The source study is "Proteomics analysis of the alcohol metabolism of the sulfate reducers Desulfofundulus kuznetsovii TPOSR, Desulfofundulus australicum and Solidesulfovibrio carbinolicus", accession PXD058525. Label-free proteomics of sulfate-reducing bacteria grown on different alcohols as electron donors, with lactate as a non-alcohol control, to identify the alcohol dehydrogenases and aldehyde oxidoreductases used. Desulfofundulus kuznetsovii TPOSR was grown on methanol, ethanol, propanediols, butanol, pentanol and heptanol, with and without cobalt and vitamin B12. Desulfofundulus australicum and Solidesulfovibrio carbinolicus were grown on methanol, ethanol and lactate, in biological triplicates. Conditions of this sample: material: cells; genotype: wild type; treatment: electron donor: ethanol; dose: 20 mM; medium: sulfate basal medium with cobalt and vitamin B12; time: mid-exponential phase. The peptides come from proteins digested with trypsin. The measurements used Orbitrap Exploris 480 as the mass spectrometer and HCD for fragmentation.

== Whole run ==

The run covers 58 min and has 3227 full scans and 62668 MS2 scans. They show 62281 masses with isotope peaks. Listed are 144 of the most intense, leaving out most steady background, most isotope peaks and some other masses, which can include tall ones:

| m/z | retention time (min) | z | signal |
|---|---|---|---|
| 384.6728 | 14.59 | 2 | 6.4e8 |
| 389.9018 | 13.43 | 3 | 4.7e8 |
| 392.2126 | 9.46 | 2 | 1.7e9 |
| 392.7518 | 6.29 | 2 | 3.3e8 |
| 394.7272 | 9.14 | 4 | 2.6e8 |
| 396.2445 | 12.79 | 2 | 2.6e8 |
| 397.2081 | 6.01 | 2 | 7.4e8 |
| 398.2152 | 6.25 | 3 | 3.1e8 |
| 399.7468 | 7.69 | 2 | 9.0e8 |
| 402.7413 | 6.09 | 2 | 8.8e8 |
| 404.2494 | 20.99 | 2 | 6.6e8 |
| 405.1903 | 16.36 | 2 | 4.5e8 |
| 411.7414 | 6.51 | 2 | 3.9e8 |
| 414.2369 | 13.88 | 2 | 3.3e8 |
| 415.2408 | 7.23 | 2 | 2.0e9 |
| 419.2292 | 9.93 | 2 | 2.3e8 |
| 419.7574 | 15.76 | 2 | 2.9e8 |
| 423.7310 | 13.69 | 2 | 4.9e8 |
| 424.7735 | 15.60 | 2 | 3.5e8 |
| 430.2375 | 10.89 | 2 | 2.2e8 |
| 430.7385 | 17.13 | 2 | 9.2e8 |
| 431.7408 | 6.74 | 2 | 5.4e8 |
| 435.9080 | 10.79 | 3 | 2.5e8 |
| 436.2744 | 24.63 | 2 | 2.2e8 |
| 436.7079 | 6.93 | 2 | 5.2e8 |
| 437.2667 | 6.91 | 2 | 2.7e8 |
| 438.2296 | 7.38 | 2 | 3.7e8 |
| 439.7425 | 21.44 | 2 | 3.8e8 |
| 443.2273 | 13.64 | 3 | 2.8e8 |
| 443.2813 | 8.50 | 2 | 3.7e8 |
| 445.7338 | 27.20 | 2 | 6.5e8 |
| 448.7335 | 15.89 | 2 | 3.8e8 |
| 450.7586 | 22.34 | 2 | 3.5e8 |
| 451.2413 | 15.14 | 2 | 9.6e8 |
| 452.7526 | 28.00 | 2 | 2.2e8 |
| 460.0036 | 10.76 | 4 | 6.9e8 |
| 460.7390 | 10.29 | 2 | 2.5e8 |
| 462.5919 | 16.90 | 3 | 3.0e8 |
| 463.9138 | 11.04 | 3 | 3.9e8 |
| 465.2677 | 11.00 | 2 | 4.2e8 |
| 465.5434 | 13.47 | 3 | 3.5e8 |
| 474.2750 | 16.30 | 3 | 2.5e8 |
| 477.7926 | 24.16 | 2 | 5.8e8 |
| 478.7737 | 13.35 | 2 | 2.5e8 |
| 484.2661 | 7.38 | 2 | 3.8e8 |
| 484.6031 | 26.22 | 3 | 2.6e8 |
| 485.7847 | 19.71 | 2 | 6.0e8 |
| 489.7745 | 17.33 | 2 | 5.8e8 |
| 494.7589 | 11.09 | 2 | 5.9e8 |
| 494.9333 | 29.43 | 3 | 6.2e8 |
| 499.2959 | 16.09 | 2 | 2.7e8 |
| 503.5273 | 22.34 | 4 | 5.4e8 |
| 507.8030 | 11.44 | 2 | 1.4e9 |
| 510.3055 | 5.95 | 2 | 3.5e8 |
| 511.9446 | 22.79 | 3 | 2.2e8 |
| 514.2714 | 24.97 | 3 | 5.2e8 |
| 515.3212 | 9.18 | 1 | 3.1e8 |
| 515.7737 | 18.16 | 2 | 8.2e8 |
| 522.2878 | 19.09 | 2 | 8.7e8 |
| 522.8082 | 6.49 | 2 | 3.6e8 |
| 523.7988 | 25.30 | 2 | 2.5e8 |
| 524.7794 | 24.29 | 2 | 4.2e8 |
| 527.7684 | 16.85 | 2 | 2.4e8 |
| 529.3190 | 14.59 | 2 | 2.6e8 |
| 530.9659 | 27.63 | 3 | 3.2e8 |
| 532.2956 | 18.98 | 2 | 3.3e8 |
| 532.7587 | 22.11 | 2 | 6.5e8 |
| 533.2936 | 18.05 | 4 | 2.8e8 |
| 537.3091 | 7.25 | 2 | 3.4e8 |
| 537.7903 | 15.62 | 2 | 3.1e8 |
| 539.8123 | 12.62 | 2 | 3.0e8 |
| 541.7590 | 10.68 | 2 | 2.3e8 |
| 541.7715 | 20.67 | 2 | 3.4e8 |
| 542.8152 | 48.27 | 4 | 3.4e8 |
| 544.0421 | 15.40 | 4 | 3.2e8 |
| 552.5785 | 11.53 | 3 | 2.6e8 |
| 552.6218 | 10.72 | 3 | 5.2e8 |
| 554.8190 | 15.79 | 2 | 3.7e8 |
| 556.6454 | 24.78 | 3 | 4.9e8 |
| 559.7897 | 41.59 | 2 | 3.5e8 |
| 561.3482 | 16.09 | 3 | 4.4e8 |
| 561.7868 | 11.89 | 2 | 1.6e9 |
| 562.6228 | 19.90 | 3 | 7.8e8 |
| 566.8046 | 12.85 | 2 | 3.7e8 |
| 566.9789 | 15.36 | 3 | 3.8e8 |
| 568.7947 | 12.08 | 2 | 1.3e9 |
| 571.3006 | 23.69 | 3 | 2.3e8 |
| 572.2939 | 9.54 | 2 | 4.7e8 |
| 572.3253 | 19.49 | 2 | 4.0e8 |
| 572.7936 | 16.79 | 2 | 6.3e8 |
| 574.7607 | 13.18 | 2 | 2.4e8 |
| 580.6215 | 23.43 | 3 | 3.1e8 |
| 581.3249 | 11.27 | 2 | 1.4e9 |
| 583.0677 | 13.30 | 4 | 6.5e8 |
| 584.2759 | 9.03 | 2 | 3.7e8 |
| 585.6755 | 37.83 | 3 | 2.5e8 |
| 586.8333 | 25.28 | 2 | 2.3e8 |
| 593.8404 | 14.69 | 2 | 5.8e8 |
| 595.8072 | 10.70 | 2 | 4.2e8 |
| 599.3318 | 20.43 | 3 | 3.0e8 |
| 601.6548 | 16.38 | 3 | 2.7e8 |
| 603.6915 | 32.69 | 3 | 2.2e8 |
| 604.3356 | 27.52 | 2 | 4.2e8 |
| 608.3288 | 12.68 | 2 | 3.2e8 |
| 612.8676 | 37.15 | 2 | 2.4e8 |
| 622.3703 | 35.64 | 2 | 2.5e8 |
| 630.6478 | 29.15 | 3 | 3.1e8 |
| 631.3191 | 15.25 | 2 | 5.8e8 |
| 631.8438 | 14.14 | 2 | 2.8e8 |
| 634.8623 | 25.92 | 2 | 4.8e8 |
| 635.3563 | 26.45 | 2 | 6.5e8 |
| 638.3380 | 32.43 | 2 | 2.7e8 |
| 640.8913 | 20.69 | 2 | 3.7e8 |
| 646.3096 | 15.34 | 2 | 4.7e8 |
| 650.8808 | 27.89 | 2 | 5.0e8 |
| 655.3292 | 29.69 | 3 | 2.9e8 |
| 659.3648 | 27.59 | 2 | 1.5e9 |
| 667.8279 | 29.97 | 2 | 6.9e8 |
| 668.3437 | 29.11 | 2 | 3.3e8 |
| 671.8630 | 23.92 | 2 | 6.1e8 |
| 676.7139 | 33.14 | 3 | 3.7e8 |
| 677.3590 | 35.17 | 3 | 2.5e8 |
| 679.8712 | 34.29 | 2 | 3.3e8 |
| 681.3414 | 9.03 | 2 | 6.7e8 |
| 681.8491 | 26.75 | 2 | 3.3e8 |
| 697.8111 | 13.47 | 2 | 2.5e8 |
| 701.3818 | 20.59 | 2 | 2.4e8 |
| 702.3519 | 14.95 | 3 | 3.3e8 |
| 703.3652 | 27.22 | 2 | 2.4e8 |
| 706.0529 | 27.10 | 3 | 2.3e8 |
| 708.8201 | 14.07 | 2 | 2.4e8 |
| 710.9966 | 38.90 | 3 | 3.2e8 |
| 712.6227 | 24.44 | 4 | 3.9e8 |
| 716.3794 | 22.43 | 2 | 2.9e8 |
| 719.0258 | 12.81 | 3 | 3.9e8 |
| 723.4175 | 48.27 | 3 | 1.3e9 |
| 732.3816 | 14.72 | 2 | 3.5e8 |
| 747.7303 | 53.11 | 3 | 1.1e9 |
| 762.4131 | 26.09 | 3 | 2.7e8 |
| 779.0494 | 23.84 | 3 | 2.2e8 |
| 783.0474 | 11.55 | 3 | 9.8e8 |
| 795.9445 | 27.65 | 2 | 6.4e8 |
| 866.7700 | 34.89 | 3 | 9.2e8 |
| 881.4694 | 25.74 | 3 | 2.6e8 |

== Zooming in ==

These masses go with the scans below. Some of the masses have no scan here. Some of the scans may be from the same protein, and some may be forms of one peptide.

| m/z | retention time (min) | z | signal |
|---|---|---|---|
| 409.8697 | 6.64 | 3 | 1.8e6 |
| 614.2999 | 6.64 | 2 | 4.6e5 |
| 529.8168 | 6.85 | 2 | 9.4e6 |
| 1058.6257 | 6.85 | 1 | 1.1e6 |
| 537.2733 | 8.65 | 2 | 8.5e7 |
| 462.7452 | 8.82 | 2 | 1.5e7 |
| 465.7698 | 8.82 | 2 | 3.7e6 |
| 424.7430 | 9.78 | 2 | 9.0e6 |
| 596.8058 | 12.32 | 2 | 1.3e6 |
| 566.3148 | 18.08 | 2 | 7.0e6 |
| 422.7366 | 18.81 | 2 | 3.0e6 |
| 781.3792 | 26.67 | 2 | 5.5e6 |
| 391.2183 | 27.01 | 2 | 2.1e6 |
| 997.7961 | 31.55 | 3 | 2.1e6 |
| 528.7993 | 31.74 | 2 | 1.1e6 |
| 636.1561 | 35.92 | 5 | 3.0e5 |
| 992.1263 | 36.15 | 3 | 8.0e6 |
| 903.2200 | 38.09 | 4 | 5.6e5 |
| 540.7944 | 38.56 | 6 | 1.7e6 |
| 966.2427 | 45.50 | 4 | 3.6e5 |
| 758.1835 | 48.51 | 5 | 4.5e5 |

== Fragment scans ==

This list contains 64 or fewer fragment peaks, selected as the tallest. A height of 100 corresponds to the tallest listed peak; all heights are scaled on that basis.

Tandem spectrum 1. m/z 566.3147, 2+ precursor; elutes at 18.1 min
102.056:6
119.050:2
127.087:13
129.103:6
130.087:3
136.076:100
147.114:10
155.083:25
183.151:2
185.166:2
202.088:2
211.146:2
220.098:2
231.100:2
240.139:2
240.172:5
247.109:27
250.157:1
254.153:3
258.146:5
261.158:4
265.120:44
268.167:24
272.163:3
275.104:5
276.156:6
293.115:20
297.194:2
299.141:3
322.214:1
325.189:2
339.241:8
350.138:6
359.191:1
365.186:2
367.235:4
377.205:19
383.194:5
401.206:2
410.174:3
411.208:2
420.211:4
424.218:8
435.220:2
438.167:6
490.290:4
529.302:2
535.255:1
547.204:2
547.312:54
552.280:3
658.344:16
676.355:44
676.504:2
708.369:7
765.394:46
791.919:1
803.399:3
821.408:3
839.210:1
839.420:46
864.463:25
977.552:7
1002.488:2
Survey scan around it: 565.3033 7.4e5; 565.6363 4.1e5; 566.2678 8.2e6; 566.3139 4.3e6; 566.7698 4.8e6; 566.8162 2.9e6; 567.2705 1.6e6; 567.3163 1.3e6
Fragment annotation: 147.114 [y1 +K] | 261.158 [y3 +GG] | 424.218 [y4 +Y] | 552.280 [y5 +Q] | 708.369 [y7 +GV] | 765.394 [y8 +G] | 864.463 [y9 +V] | 977.552 [y10 +L] | 155.083 [b2 +GP] | 268.167 [b3 +L] | 367.235 [b4 +V] | 129.103 [y1-H2O] | 130.087 [y1-NH3] | 535.255 [y5-NH3] | 250.157 [b3-H2O] | 127.087 [a2] | 240.172 [a3] | 339.241 [a4] | 183.151 [PL-CO internal] | 211.146 [PL internal] | 136.076 [Imm-Y]
Best match: GPLVGGVQYGGK [secure]
Protein: Glycosyltransferase family 1 protein (C3Y92_14530, A0A4P6HMC7, Solidesulfovibrio carbinolicus)
Probable co-eluting peptide: EYYEGLTEK (2+), giving 276.156 [y2] | 293.115 [b2] | 377.205 [y3] | 490.290 [y4] | 547.312 [y5] | 676.355 [y6] | 839.420 [y7] | 1002.488 [y8]

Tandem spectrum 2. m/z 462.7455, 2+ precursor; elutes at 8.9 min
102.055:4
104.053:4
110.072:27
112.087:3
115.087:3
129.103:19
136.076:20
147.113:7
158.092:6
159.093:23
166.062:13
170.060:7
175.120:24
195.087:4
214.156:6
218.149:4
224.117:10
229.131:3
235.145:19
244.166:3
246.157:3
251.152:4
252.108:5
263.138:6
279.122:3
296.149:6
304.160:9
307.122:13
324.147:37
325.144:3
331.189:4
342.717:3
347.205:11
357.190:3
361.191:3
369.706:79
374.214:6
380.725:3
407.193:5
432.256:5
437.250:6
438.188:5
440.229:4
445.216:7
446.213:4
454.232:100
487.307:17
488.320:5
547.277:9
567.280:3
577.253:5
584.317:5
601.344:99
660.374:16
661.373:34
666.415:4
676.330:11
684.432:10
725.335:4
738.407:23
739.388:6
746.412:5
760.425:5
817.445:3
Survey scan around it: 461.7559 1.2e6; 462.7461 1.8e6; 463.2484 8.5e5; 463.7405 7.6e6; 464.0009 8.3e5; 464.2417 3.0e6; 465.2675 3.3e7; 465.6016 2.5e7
Fragment annotation: 175.120 [y1 +R] | 246.157 [y2 +A] | 374.214 [y3 +Q] | 601.344 [y5 +NI] | 738.407 [y6 +H] | 369.706 [y6 2+] | 324.147 [b2 +WH] | 438.188 [b3 +N] | 158.092 [y1-NH3] | 229.131 [y2-NH3] | 357.190 [y3-NH3] | 584.317 [y5-NH3] | 361.191 [y6-NH3 2+] | 296.149 [a2] | 454.232 [parent-NH3 2+] | 224.117 [HN-CO internal] | 252.108 [HN internal] | 110.072 [Imm-H] | 112.087 [Imm-R-NH3] | 159.093 [Imm-W]
Best match: WHNIQAR [secure]
Protein: Probable transcriptional regulatory protein C3Y92_06750 (C3Y92_06750, A0A4P6HLX6, Solidesulfovibrio carbinolicus)

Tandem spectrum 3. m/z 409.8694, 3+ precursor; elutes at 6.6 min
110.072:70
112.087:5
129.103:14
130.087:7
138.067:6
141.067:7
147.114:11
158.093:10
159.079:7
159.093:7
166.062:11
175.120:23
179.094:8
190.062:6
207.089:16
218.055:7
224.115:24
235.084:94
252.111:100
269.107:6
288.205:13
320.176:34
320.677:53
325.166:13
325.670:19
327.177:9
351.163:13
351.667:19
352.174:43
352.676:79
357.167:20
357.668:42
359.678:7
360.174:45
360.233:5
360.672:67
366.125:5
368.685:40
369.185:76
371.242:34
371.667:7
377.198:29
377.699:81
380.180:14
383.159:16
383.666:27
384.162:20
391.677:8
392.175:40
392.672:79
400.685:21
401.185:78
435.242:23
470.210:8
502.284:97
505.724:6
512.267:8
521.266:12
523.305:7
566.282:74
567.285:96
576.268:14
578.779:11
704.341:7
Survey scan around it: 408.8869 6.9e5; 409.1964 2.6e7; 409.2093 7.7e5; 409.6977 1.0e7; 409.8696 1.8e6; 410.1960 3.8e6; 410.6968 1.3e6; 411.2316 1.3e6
Fragment annotation: 147.114 [y1 +K] | 521.266 [y9 2+] | 578.779 [y10 2+ +D] | 470.210 [b8 2+] | 505.724 [b9 2+ +A] | 129.103 [y1-H2O] | 130.087 [y1-NH3] | 567.285 [y6-NH3] | 512.267 [y9-H2O 2+] | 159.079 [a2] | 110.072 [Imm-H] | 112.087 [Imm-R-NH3] | 159.093 [Imm-W]
Best match: ADWDRHSAAAK [probable]
Protein: Glycosyltransferase family 1 protein (C3Y92_14530, A0A4P6HMC7, Solidesulfovibrio carbinolicus)

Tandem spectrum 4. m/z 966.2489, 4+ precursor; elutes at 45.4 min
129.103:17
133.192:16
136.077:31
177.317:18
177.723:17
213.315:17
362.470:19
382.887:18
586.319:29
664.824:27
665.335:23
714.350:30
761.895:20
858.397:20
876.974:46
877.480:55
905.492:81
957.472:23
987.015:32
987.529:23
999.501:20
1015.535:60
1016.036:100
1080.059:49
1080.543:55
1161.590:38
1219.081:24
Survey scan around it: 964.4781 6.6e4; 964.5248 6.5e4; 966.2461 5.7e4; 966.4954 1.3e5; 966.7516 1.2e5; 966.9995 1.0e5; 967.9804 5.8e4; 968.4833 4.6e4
Fragment annotation: 876.974 [y17 2+] | 905.492 [y18 2+ +G] | 987.015 [y19 2+ +Y] | 1015.535 [y20 2+ +G] | 1080.059 [y21 2+ +E] | 1161.590 [y22 2+ +Y] | 586.319 [b6] | 957.472 [b10] | 664.824 [b13 2+ +LEE] | 714.350 [b14 2+ +V] | 761.895 [b15-H2O 2+] | 136.077 [Imm-Y] | 877.480 [y17 2+ M+1] | 1016.036 [y20 2+ M+1]
Best match: KGTGELAGENLEEVLYEGYGPGGVAILVEAATDNRNR [probable]
Protein: Probable transcriptional regulatory protein C3Y92_06750 (C3Y92_06750, A0A4P6HLX6, Solidesulfovibrio carbinolicus)

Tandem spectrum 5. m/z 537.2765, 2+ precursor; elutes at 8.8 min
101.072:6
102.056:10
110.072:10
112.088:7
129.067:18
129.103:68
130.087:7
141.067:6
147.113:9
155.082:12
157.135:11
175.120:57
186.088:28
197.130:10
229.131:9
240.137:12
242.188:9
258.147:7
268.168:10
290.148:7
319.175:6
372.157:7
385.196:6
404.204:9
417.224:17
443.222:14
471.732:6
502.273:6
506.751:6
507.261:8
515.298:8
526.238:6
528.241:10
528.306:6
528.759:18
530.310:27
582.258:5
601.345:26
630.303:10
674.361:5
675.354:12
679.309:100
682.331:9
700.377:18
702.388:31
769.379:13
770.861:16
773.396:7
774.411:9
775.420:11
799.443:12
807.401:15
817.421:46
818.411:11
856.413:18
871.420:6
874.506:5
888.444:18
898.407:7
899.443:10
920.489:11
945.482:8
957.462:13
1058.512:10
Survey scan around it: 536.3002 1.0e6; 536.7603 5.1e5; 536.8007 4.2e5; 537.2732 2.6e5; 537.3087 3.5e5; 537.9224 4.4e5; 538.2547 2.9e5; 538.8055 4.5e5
Fragment annotation: 175.120 [y1 +R] | 417.224 [y3 +NQ] | 530.310 [y4 +L] | 601.345 [y5 +A] | 702.388 [y6 +T] | 817.421 [y7 +D] | 945.482 [y9 +GA] | 129.067 [b2 +AG] | 186.088 [b3 +G] | 372.157 [b5 +AD] | 101.072 [a2] | 528.759 [parent-NH3 2+] | 112.088 [Imm-R-NH3]
Best match: AGGADTALNQR [secure]
Protein: Probable transcriptional regulatory protein C3Y92_06750 (C3Y92_06750, A0A4P6HLX6, Solidesulfovibrio carbinolicus)

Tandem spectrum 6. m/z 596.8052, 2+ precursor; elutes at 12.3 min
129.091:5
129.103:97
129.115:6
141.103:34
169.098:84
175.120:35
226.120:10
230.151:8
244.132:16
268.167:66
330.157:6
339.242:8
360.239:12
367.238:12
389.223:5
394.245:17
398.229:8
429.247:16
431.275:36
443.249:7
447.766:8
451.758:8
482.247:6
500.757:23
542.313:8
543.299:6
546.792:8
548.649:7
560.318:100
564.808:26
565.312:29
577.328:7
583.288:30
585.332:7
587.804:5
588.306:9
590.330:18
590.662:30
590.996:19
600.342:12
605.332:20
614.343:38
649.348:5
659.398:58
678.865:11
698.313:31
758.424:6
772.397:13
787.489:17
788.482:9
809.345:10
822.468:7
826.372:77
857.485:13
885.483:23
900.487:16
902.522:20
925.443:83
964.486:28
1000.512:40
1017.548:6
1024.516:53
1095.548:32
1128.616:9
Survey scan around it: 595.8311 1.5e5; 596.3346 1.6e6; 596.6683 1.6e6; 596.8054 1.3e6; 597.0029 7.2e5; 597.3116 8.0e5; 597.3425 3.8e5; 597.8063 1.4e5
Fragment annotation: 175.120 [y1 +R] | 583.288 [y5] | 698.313 [y6 +D] | 826.372 [y7 +Q] | 925.443 [y8 +V] | 1024.516 [y9 +V] | 1095.548 [y10 +A] | 169.098 [b2 +PA] | 268.167 [b3 +V] | 367.238 [b4 +V] | 809.345 [y7-NH3] | 141.103 [a2] | 339.242 [a4] | 587.804 [parent-H2O 2+] | 129.115 [Imm-R]
Best match: PAVVQDTGYSR [secure]
Protein: Glycosyltransferase family 1 protein (C3Y92_14530, A0A4P6HMC7, Solidesulfovibrio carbinolicus)

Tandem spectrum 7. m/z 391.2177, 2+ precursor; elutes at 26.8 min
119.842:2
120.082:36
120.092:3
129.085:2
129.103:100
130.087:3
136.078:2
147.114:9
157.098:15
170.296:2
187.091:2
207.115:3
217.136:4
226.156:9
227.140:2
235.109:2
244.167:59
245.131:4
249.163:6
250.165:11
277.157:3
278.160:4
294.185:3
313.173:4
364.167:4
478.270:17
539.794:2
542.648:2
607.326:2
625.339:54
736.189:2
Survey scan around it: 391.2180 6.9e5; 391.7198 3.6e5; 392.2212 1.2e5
Fragment annotation: 147.114 [y1 +K] | 244.167 [y2 +P] | 478.270 [y4 +SF] | 625.339 [y5 +F] | 313.173 [y5 2+] | 157.098 [b2 +GV] | 130.087 [y1-NH3] | 226.156 [y2-H2O] | 227.140 [y2-NH3] | 607.326 [y5-H2O] | 129.103 [a2] | 207.115 [FS-CO internal] | 217.136 [FP-CO internal] | 235.109 [FS internal] | 245.131 [FP internal] | 120.082 [Imm-F]
Best match: GVFSFPK [probable]
Protein: Probable transcriptional regulatory protein C3Y92_06750 (C3Y92_06750, A0A4P6HLX6, Solidesulfovibrio carbinolicus)

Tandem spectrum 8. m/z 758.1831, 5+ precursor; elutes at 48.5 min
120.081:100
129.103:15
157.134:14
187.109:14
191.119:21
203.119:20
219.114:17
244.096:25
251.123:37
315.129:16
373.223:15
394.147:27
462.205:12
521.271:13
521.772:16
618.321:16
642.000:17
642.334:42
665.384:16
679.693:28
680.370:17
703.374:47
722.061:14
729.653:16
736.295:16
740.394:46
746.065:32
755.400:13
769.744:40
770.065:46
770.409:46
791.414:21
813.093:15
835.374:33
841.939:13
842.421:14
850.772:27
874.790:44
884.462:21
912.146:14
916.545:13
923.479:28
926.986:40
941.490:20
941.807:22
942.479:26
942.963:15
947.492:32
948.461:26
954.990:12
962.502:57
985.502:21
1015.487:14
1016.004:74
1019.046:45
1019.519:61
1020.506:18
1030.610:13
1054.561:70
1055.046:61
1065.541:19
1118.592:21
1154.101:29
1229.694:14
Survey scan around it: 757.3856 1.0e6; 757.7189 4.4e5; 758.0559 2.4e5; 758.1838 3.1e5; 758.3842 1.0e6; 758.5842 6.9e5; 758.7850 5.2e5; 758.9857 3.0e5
Fragment annotation: 521.271 [y9 2+] | 841.939 [y15 2+] | 926.986 [y17 2+ +GI] | 618.321 [y17 3+] | 962.502 [y18 2+ +A] | 642.000 [y18 3+] | 1019.046 [y19 2+ +L] | 679.693 [y19 3+] | 1054.561 [y20 2+ +A] | 703.374 [y20 3+] | 1118.592 [y21 2+ +Q] | 746.065 [y21 3+] | 1154.101 [y22 2+ +A] | 769.744 [y22 3+] | 850.772 [y24 3+ +NE] | 923.479 [y26 3+ +FA] | 394.147 [b3 +FMD] | 736.295 [b7] | 835.374 [b8 +V] | 948.461 [b9 +L] | 129.103 [y1-H2O] | 251.123 [a2] | 191.119 [AF-CO internal] | 219.114 [AF internal] | 244.096 [NE internal] | 462.205 [FANE internal] | 120.081 [Imm-F] | 521.772 [y9 2+ M+1]
Best match: FMDVGEGVLAFANEAQALAGIEAVRADWDRHSAAAK [probable]
Protein: Glycosyltransferase family 1 protein (C3Y92_14530, A0A4P6HMC7, Solidesulfovibrio carbinolicus)

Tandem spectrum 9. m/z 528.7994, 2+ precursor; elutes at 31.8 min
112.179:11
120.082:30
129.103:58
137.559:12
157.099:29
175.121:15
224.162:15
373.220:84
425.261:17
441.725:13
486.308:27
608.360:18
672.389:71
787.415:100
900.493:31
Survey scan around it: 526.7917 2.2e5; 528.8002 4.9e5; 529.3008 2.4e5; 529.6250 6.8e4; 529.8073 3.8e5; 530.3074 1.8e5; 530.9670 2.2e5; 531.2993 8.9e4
Fragment annotation: 175.121 [y1 +R] | 373.220 [y3 +PT] | 486.308 [y4 +I] | 672.389 [y5 +W] | 787.415 [y6 +D] | 900.493 [y7 +I] | 157.099 [b2 +GV] | 129.103 [a2]
Best match: GVIDWIPTR [secure]
Protein: Glycosyltransferase family 1 protein (C3Y92_14530, A0A4P6HMC7, Solidesulfovibrio carbinolicus)

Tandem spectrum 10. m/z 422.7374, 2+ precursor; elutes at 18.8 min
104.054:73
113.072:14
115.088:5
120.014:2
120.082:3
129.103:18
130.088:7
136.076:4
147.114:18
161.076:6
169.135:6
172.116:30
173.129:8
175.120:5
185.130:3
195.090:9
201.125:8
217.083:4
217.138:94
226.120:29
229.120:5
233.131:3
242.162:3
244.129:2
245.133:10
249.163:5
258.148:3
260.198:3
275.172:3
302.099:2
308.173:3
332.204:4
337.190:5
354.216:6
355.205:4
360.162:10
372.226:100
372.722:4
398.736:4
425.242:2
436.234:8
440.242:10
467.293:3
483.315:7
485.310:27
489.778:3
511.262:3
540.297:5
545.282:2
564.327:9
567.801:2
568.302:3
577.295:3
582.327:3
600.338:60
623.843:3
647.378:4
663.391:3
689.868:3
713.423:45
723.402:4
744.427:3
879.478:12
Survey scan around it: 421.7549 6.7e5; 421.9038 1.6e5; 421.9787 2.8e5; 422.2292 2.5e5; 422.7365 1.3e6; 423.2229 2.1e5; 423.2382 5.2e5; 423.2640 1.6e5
Fragment annotation: 147.114 [y1 +K] | 275.172 [y2 +Q] | 372.226 [y3 +P] | 485.310 [y4 +L] | 600.338 [y5 +D] | 713.423 [y6 +L] | 245.133 [b2 +ML] | 360.162 [b3 +D] | 129.103 [y1-H2O] | 130.088 [y1-NH3] | 258.148 [y2-NH3] | 354.216 [y3-H2O] | 582.327 [y5-H2O] | 217.138 [a2] | 201.125 [LD-CO internal] | 226.120 [PQ internal] | 229.120 [LD internal] | 104.054 [Imm-M]
Best match: MLDLPQK [secure]
Protein: Glycosyltransferase family 1 protein (C3Y92_14530, A0A4P6HMC7, Solidesulfovibrio carbinolicus)

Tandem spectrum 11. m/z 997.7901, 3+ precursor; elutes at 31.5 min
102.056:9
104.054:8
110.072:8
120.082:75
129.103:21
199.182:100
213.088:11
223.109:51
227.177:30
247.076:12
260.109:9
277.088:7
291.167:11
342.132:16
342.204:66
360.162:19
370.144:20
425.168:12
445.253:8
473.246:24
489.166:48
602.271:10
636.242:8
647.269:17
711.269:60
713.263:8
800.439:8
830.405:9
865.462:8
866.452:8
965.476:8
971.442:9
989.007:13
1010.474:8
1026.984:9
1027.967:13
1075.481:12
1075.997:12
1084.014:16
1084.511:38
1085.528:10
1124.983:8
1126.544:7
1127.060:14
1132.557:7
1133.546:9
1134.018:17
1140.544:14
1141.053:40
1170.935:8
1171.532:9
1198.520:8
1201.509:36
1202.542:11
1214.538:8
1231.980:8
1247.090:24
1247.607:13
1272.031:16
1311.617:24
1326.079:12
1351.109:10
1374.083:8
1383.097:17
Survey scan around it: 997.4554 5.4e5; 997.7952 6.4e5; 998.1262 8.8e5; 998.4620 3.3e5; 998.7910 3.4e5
Fragment annotation: 223.109 [y2 +FG] | 370.144 [y3 +M[Oxidation]] | 711.269 [y6 +PDE] | 1383.097 [y24 2+] | 227.177 [b2 +LI] | 342.204 [b3 +D] | 473.246 [b4 +M] | 830.405 [b7 +LED] | 1026.984 [b18 2+] | 1084.511 [b19 2+ +D] | 1141.053 [b20 2+ +L] | 1247.090 [b22 2+ +PD] | 1311.617 [b23 2+ +E] | 647.269 [y6-CH4SO] | 1374.083 [y24-H2O 2+] | 1075.481 [b19-H2O 2+] | 1075.997 [b19-NH3 2+] | 199.182 [a2] | 445.253 [a4] | 213.088 [PD internal] | 247.076 [DM internal] | 277.088 [EM[Oxidation] internal] | 342.132 [PDE internal] | 360.162 [IDM internal] | 489.166 [PDEM[Oxidation] internal] | 636.242 [PDEM[Oxidation]F internal] | 102.056 [Imm-E] | 104.054 [Imm-M] | 110.072 [Imm-H] | 120.082 [Imm-F]
Best match: LIDMLEDNEDVQKVHSN[Deamidated]ADLPDEM[Oxidation]FG [uncertain]; LIDMLEDN[Deamidated]EDVQKVHSNADLPDEM[Oxidation]FG [outside chance]; LIDMLEDNEDVQ[Deamidated]KVHSNADLPDEM[Oxidation]FG [outside chance]
The peaks do not settle the modification site.
Protein: Probable transcriptional regulatory protein C3Y92_06750 (C3Y92_06750, A0A4P6HLX6, Solidesulfovibrio carbinolicus)

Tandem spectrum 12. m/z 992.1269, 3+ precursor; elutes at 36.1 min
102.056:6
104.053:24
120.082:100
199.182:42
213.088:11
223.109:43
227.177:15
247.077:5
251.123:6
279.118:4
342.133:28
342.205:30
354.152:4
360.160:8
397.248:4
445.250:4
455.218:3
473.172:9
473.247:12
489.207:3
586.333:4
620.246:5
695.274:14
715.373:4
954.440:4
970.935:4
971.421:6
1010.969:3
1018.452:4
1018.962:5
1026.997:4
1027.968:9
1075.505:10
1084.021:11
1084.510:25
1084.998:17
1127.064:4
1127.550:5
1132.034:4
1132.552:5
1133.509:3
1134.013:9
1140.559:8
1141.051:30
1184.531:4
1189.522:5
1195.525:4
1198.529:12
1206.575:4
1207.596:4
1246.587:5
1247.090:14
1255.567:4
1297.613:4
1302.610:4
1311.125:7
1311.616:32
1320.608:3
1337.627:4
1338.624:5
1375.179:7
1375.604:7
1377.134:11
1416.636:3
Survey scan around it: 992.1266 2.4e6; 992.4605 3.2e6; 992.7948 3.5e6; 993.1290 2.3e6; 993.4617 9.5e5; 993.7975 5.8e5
Fragment annotation: 223.109 [y2 +FG] | 354.152 [y3 +M] | 695.274 [y6 +PDE] | 227.177 [b2 +LI] | 342.205 [b3 +D] | 473.247 [b4 +M] | 586.333 [b5 +L] | 715.373 [b6 +E] | 1084.021 [b19 2+] | 1140.559 [b20 2+ +L] | 1246.587 [b22 2+ +PD] | 1311.125 [b23 2+ +E] | 1075.505 [b19-NH3 2+] | 1132.034 [b20-NH3 2+] | 1302.610 [b23-NH3 2+] | 199.182 [a2] | 445.250 [a4] | 213.088 [PD internal] | 247.077 [DM internal] | 251.123 [MF-CO internal] | 279.118 [MF internal] | 342.133 [PDE internal] | 360.160 [IDM internal] | 455.218 [LPDE internal] | 473.172 [PDEM internal] | 489.207 [DMLE internal] | 620.246 [PDEMF internal] | 102.056 [Imm-E] | 104.053 [Imm-M] | 120.082 [Imm-F]
Best match: LIDMLEDNEDVQKVHSNADLPDEMFG [probable]
Protein: Probable transcriptional regulatory protein C3Y92_06750 (C3Y92_06750, A0A4P6HLX6, Solidesulfovibrio carbinolicus)

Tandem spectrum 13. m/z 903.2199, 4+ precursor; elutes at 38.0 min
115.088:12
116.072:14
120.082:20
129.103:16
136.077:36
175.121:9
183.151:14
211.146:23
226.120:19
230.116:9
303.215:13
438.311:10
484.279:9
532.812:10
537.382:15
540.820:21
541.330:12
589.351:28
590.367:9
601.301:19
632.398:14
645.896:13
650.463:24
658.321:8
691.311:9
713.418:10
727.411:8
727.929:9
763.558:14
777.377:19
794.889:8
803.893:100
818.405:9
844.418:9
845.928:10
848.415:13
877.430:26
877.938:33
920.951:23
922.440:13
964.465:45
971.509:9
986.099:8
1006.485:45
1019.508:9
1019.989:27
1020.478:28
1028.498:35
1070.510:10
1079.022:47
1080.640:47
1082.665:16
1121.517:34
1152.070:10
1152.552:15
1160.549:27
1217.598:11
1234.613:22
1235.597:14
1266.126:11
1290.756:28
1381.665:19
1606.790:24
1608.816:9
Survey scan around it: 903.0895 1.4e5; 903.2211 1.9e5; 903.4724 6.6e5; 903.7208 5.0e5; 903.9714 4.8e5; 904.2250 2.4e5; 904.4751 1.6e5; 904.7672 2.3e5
Fragment annotation: 175.121 [y1 +R] | 303.215 [y2 +K] | 777.377 [y6] | 848.415 [y7 +A] | 1006.485 [y9 +GT] | 1121.517 [y10 +D] | 1234.613 [y11 +L] | 1381.665 [y12 +F] | 1606.790 [y14 +PQ] | 803.893 [y14 2+] | 877.430 [y15 2+ +F] | 920.951 [y16 2+ +S] | 964.465 [y17 2+ +S] | 1028.498 [y18 2+ +Q] | 1079.022 [y19 2+ +T] | 1160.549 [y20 2+ +Y] | 211.146 [b2 +IP] | 438.311 [b4 +VK] | 537.382 [b5 +V] | 650.463 [b6 +L] | 763.558 [b7 +I] | 1080.640 [b10 +DSD] | 540.820 [b10 2+] | 589.351 [b11 2+ +P] | 1290.756 [b12 +L] | 645.896 [b12 2+] | 727.411 [b13 2+ +Y] | 658.321 [y5-H2O] | 1217.598 [y11-NH3] | 794.889 [y14-H2O 2+] | 1019.508 [y18-H2O 2+] | 1019.989 [y18-NH3 2+] | 1070.510 [y19-NH3 2+] | 183.151 [a2] | 226.120 [PQ internal] | 230.116 [TQ internal] | 601.301 [PQFLD internal] | 120.082 [Imm-F] | 136.077 [Imm-Y] | 877.938 [y15 2+ M+1]
Best match: IPVKVLIDSDPLYTQSSFPQFLDGTATDEEKR [secure]
Protein: Glycosyltransferase family 1 protein (C3Y92_14530, A0A4P6HMC7, Solidesulfovibrio carbinolicus)

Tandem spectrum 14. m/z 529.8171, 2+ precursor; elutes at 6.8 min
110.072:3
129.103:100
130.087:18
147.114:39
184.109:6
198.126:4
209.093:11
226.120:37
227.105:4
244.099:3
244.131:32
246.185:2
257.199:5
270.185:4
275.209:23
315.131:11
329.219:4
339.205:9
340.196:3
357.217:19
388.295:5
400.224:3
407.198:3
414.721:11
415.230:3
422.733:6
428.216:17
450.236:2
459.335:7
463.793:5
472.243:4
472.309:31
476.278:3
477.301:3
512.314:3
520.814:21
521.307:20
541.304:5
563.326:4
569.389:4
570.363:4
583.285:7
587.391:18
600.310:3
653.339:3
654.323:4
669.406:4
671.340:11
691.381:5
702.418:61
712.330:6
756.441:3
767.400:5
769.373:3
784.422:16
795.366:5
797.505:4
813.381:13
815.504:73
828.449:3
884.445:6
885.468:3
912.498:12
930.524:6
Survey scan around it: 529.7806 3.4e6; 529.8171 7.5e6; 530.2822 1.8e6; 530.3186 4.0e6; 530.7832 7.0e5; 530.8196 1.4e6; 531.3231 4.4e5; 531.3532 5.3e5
Fragment annotation: 147.114 [y1 +K] | 275.209 [y2 +K] | 388.295 [y3 +I] | 459.335 [y4 +A] | 587.391 [y5 +Q] | 702.418 [y6 +D] | 815.504 [y7 +I] | 244.131 [b2 +DK] | 357.217 [b3 +I] | 472.243 [b4 +D] | 671.340 [b6 +QA] | 784.422 [b7 +I] | 129.103 [y1-H2O] | 130.087 [y1-NH3] | 257.199 [y2-H2O] | 570.363 [y5-NH3] | 463.793 [y8-NH3 2+] | 226.120 [b2-H2O] | 227.105 [b2-NH3] | 339.205 [b3-H2O] | 767.400 [b7-NH3] | 329.219 [a3] | 520.814 [parent-H2O 2+] | 521.307 [parent-NH3 2+] | 315.131 [DQA internal] | 428.216 [IDQA internal]
Best match: DKIDQAIKK [secure]
Protein: Probable transcriptional regulatory protein C3Y92_06750 (C3Y92_06750, A0A4P6HLX6, Solidesulfovibrio carbinolicus)

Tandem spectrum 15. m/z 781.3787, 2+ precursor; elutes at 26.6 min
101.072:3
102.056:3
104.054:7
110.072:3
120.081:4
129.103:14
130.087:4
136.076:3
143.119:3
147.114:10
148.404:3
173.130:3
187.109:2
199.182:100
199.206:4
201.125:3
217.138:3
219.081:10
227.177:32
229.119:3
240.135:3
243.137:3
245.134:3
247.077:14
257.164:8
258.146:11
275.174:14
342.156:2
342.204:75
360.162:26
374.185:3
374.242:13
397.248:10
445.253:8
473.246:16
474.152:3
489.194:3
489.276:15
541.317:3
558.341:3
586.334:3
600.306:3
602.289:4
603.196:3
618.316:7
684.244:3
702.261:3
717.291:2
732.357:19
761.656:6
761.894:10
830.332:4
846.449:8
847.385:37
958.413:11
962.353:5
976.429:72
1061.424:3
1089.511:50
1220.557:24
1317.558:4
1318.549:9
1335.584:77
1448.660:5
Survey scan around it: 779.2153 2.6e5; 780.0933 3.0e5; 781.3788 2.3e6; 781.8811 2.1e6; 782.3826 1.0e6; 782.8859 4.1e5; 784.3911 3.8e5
Against scan 12, this peptide measures about 1412.62 Da lighter. Recurring here: scan 12's b2, b3, b4 and b5.
Fragment annotation: 147.114 [y1 +K] | 275.174 [y2 +Q] | 374.242 [y3 +V] | 618.316 [y5 +ED] | 732.357 [y6 +N] | 847.385 [y7 +D] | 976.429 [y8 +E] | 1089.511 [y9 +L] | 1220.557 [y10 +M] | 1335.584 [y11 +D] | 1448.660 [y12 +I] | 227.177 [b2 +LI] | 342.204 [b3 +D] | 473.246 [b4 +M] | 586.334 [b5 +L] | 129.103 [y1-H2O] | 130.087 [y1-NH3] | 257.164 [y2-H2O] | 258.146 [y2-NH3] | 600.306 [y5-H2O] | 958.413 [y8-H2O] | 1318.549 [y11-NH3] | 199.182 [a2] | 445.253 [a4] | 201.125 [ID-CO internal] | 217.138 [ML-CO internal] | 219.081 [DM-CO internal] | 229.119 [ID internal] | 243.137 [LE internal] | 245.134 [ML internal] | 247.077 [DM internal] | 360.162 [IDM internal] | 474.152 [DNED internal] | 101.072 [Imm-Q] | 102.056 [Imm-E] | 104.054 [Imm-M]
Best match: LIDMLEDNEDVQK [secure]
Protein: Probable transcriptional regulatory protein C3Y92_06750 (C3Y92_06750, A0A4P6HLX6, Solidesulfovibrio carbinolicus)

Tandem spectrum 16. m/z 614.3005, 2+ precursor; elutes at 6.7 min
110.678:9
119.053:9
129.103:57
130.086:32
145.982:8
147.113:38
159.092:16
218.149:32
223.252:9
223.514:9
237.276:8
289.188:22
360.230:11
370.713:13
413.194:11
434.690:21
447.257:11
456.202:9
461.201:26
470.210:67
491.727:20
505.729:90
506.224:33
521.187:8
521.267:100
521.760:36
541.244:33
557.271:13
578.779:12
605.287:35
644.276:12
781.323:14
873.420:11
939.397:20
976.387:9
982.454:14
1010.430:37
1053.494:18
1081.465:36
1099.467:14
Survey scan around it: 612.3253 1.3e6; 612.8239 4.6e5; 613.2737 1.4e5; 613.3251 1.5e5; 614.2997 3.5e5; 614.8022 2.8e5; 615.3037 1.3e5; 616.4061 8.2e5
Same neutral mass as scan 3, at another charge and at about the same time. The peaks in common include that scan's b8 2+, b9 2+, y1, y9 2+ and y10 2+.
Fragment annotation: 147.113 [y1 +K] | 218.149 [y2 +A] | 289.188 [y3 +A] | 360.230 [y4 +A] | 447.257 [y5 +S] | 370.713 [y7 2+ +RH] | 521.267 [y9 2+ +WD] | 578.779 [y10 2+ +D] | 644.276 [b5] | 781.323 [b6 +H] | 434.690 [b7 2+ +S] | 939.397 [b8 +A] | 470.210 [b8 2+] | 1010.430 [b9 +A] | 505.729 [b9 2+] | 1081.465 [b10 +A] | 541.244 [b10 2+] | 129.103 [y1-H2O] | 130.086 [y1-NH3] | 461.201 [b8-H2O 2+] | 982.454 [a9] | 1053.494 [a10] | 605.287 [parent-H2O 2+] | 159.092 [Imm-W]
Best match: ADWDRHSAAAK [secure]
Protein: Glycosyltransferase family 1 protein (C3Y92_14530, A0A4P6HMC7, Solidesulfovibrio carbinolicus)

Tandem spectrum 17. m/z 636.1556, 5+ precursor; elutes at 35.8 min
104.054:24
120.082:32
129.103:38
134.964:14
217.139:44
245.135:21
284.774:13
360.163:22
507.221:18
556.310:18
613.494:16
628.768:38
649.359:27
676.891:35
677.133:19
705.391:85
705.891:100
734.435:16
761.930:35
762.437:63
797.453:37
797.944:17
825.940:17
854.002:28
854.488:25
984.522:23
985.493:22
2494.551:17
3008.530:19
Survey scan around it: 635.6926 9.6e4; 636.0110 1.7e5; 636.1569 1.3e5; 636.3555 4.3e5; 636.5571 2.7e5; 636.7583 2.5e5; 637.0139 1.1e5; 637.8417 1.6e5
Fragment annotation: 676.891 [y12 2+] | 705.391 [y13 2+ +G] | 761.930 [y14 2+ +L] | 797.453 [y15 2+ +A] | 854.002 [y16 2+ +L] | 245.135 [b2 +ML] | 360.163 [b3 +D] | 129.103 [y1-H2O] | 217.139 [a2] | 104.054 [Imm-M] | 705.891 [y13 2+ M+1] | 762.437 [y14 2+ M+1]
Best match: MLDLPQKTTAELELALGGGKPPRELLEEK [probable]
Protein: Glycosyltransferase family 1 protein (C3Y92_14530, A0A4P6HMC7, Solidesulfovibrio carbinolicus)

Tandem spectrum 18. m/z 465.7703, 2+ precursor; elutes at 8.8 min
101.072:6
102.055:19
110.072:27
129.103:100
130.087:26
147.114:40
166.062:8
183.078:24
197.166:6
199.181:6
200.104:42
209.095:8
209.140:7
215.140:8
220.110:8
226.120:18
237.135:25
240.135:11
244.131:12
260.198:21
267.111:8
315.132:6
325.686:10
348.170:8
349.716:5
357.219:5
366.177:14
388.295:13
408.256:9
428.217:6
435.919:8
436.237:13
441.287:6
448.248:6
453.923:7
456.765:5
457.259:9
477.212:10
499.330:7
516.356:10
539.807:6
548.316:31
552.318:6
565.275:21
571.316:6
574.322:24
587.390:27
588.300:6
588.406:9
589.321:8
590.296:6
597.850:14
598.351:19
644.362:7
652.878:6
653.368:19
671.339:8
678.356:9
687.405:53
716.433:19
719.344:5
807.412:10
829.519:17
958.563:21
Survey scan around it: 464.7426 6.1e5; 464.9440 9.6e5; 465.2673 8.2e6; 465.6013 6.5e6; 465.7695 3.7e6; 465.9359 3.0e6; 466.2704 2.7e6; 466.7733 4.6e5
Compared with scan 14, the neutral mass is about 128.09 Da lighter. The peaks in common include that scan's b2, b3, b6 and y1. Shifted by that mass: scan 14's y3 to 260.198 (y2 here), y6 to 574.322 (y5 here), y7 to 687.405 (y6 here).
Fragment annotation: 147.114 [y1 +K] | 260.198 [y2 +I] | 574.322 [y5 +DQA] | 687.405 [y6 +I] | 408.256 [y7 2+ +K] | 244.131 [b2 +DK] | 357.219 [b3 +I] | 671.339 [b6 +DQA] | 129.103 [y1-H2O] | 130.087 [y1-NH3] | 441.287 [y4-H2O] | 226.120 [b2-H2O] | 456.765 [parent-H2O 2+] | 457.259 [parent-NH3 2+] | 315.132 [DQA internal] | 428.217 [IDQA internal] | 101.072 [Imm-Q]
Best match: DKIDQAIK [secure]
Protein: Probable transcriptional regulatory protein C3Y92_06750 (C3Y92_06750, A0A4P6HLX6, Solidesulfovibrio carbinolicus)
Probable co-eluting peptide: AQVHEIEAQKLK (3+), giving 200.104 [b2] | 388.295 [y3] | 516.356 [y4] | 565.275 [b5] | 587.390 [y5] | 678.356 [b6] | 716.433 [y6] | 829.519 [y7] | 958.563 [y8]

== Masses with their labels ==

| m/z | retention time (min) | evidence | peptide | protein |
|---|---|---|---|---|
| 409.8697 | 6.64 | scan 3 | ADWDRHSAAAK | Glycosyltransferase family 1 protein (A0A4P6HMC7) |
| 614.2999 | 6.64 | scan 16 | ADWDRHSAAAK | Glycosyltransferase family 1 protein (A0A4P6HMC7) |
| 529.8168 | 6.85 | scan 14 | DKIDQAIKK | Probable transcriptional regulatory protein C3Y92_06750 (A0A4P6HLX6) |
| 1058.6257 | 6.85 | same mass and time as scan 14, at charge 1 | DKIDQAIKK | Probable transcriptional regulatory protein C3Y92_06750 (A0A4P6HLX6) |
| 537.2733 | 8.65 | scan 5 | AGGADTALNQR | Probable transcriptional regulatory protein C3Y92_06750 (A0A4P6HLX6) |
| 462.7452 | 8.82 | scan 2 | WHNIQAR | Probable transcriptional regulatory protein C3Y92_06750 (A0A4P6HLX6) |
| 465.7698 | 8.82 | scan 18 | DKIDQAIK | Probable transcriptional regulatory protein C3Y92_06750 (A0A4P6HLX6) |
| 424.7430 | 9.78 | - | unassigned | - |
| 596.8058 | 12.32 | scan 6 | PAVVQDTGYSR | Glycosyltransferase family 1 protein (A0A4P6HMC7) |
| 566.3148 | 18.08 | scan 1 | GPLVGGVQYGGK | Glycosyltransferase family 1 protein (A0A4P6HMC7) |
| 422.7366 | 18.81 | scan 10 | MLDLPQK | Glycosyltransferase family 1 protein (A0A4P6HMC7) |
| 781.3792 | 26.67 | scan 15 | LIDMLEDNEDVQK | Probable transcriptional regulatory protein C3Y92_06750 (A0A4P6HLX6) |
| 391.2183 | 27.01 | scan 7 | GVFSFPK | Probable transcriptional regulatory protein C3Y92_06750 (A0A4P6HLX6) |
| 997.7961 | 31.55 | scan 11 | LIDMLEDNEDVQKVHSN[Deamidated]ADLPDEM[Oxidation]FG (site uncertain) | Probable transcriptional regulatory protein C3Y92_06750 (A0A4P6HLX6) |
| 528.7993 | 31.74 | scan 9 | GVIDWIPTR | Glycosyltransferase family 1 protein (A0A4P6HMC7) |
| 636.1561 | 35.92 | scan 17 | MLDLPQKTTAELELALGGGKPPRELLEEK | Glycosyltransferase family 1 protein (A0A4P6HMC7) |
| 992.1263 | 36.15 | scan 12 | LIDMLEDNEDVQKVHSNADLPDEMFG | Probable transcriptional regulatory protein C3Y92_06750 (A0A4P6HLX6) |
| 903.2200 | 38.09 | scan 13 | IPVKVLIDSDPLYTQSSFPQFLDGTATDEEKR | Glycosyltransferase family 1 protein (A0A4P6HMC7) |
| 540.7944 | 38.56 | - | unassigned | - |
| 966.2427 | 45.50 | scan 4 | KGTGELAGENLEEVLYEGYGPGGVAILVEAATDNRNR | Probable transcriptional regulatory protein C3Y92_06750 (A0A4P6HLX6) |
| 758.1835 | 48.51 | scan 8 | FMDVGEGVLAFANEAQALAGIEAVRADWDRHSAAAK | Glycosyltransferase family 1 protein (A0A4P6HMC7) |

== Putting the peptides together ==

- Scans 1, 3, 6, 8, 9, 10, 13, 16 and 17: 8 peptides of Glycosyltransferase family 1 protein (C3Y92_14530, A0A4P6HMC7, Solidesulfovibrio carbinolicus). These scans cover residues 125-156, 184-192, 224-235, 242-270 and 326-372 of its 394 residues.
- Scans 2, 4, 5, 7, 11, 12, 14, 15 and 18: 8 peptides of Probable transcriptional regulatory protein C3Y92_06750 (C3Y92_06750, A0A4P6HLX6, Solidesulfovibrio carbinolicus). These scans cover residues 7-13, 38-48, 64-108, 138-144 and 219-244 of its 244 residues.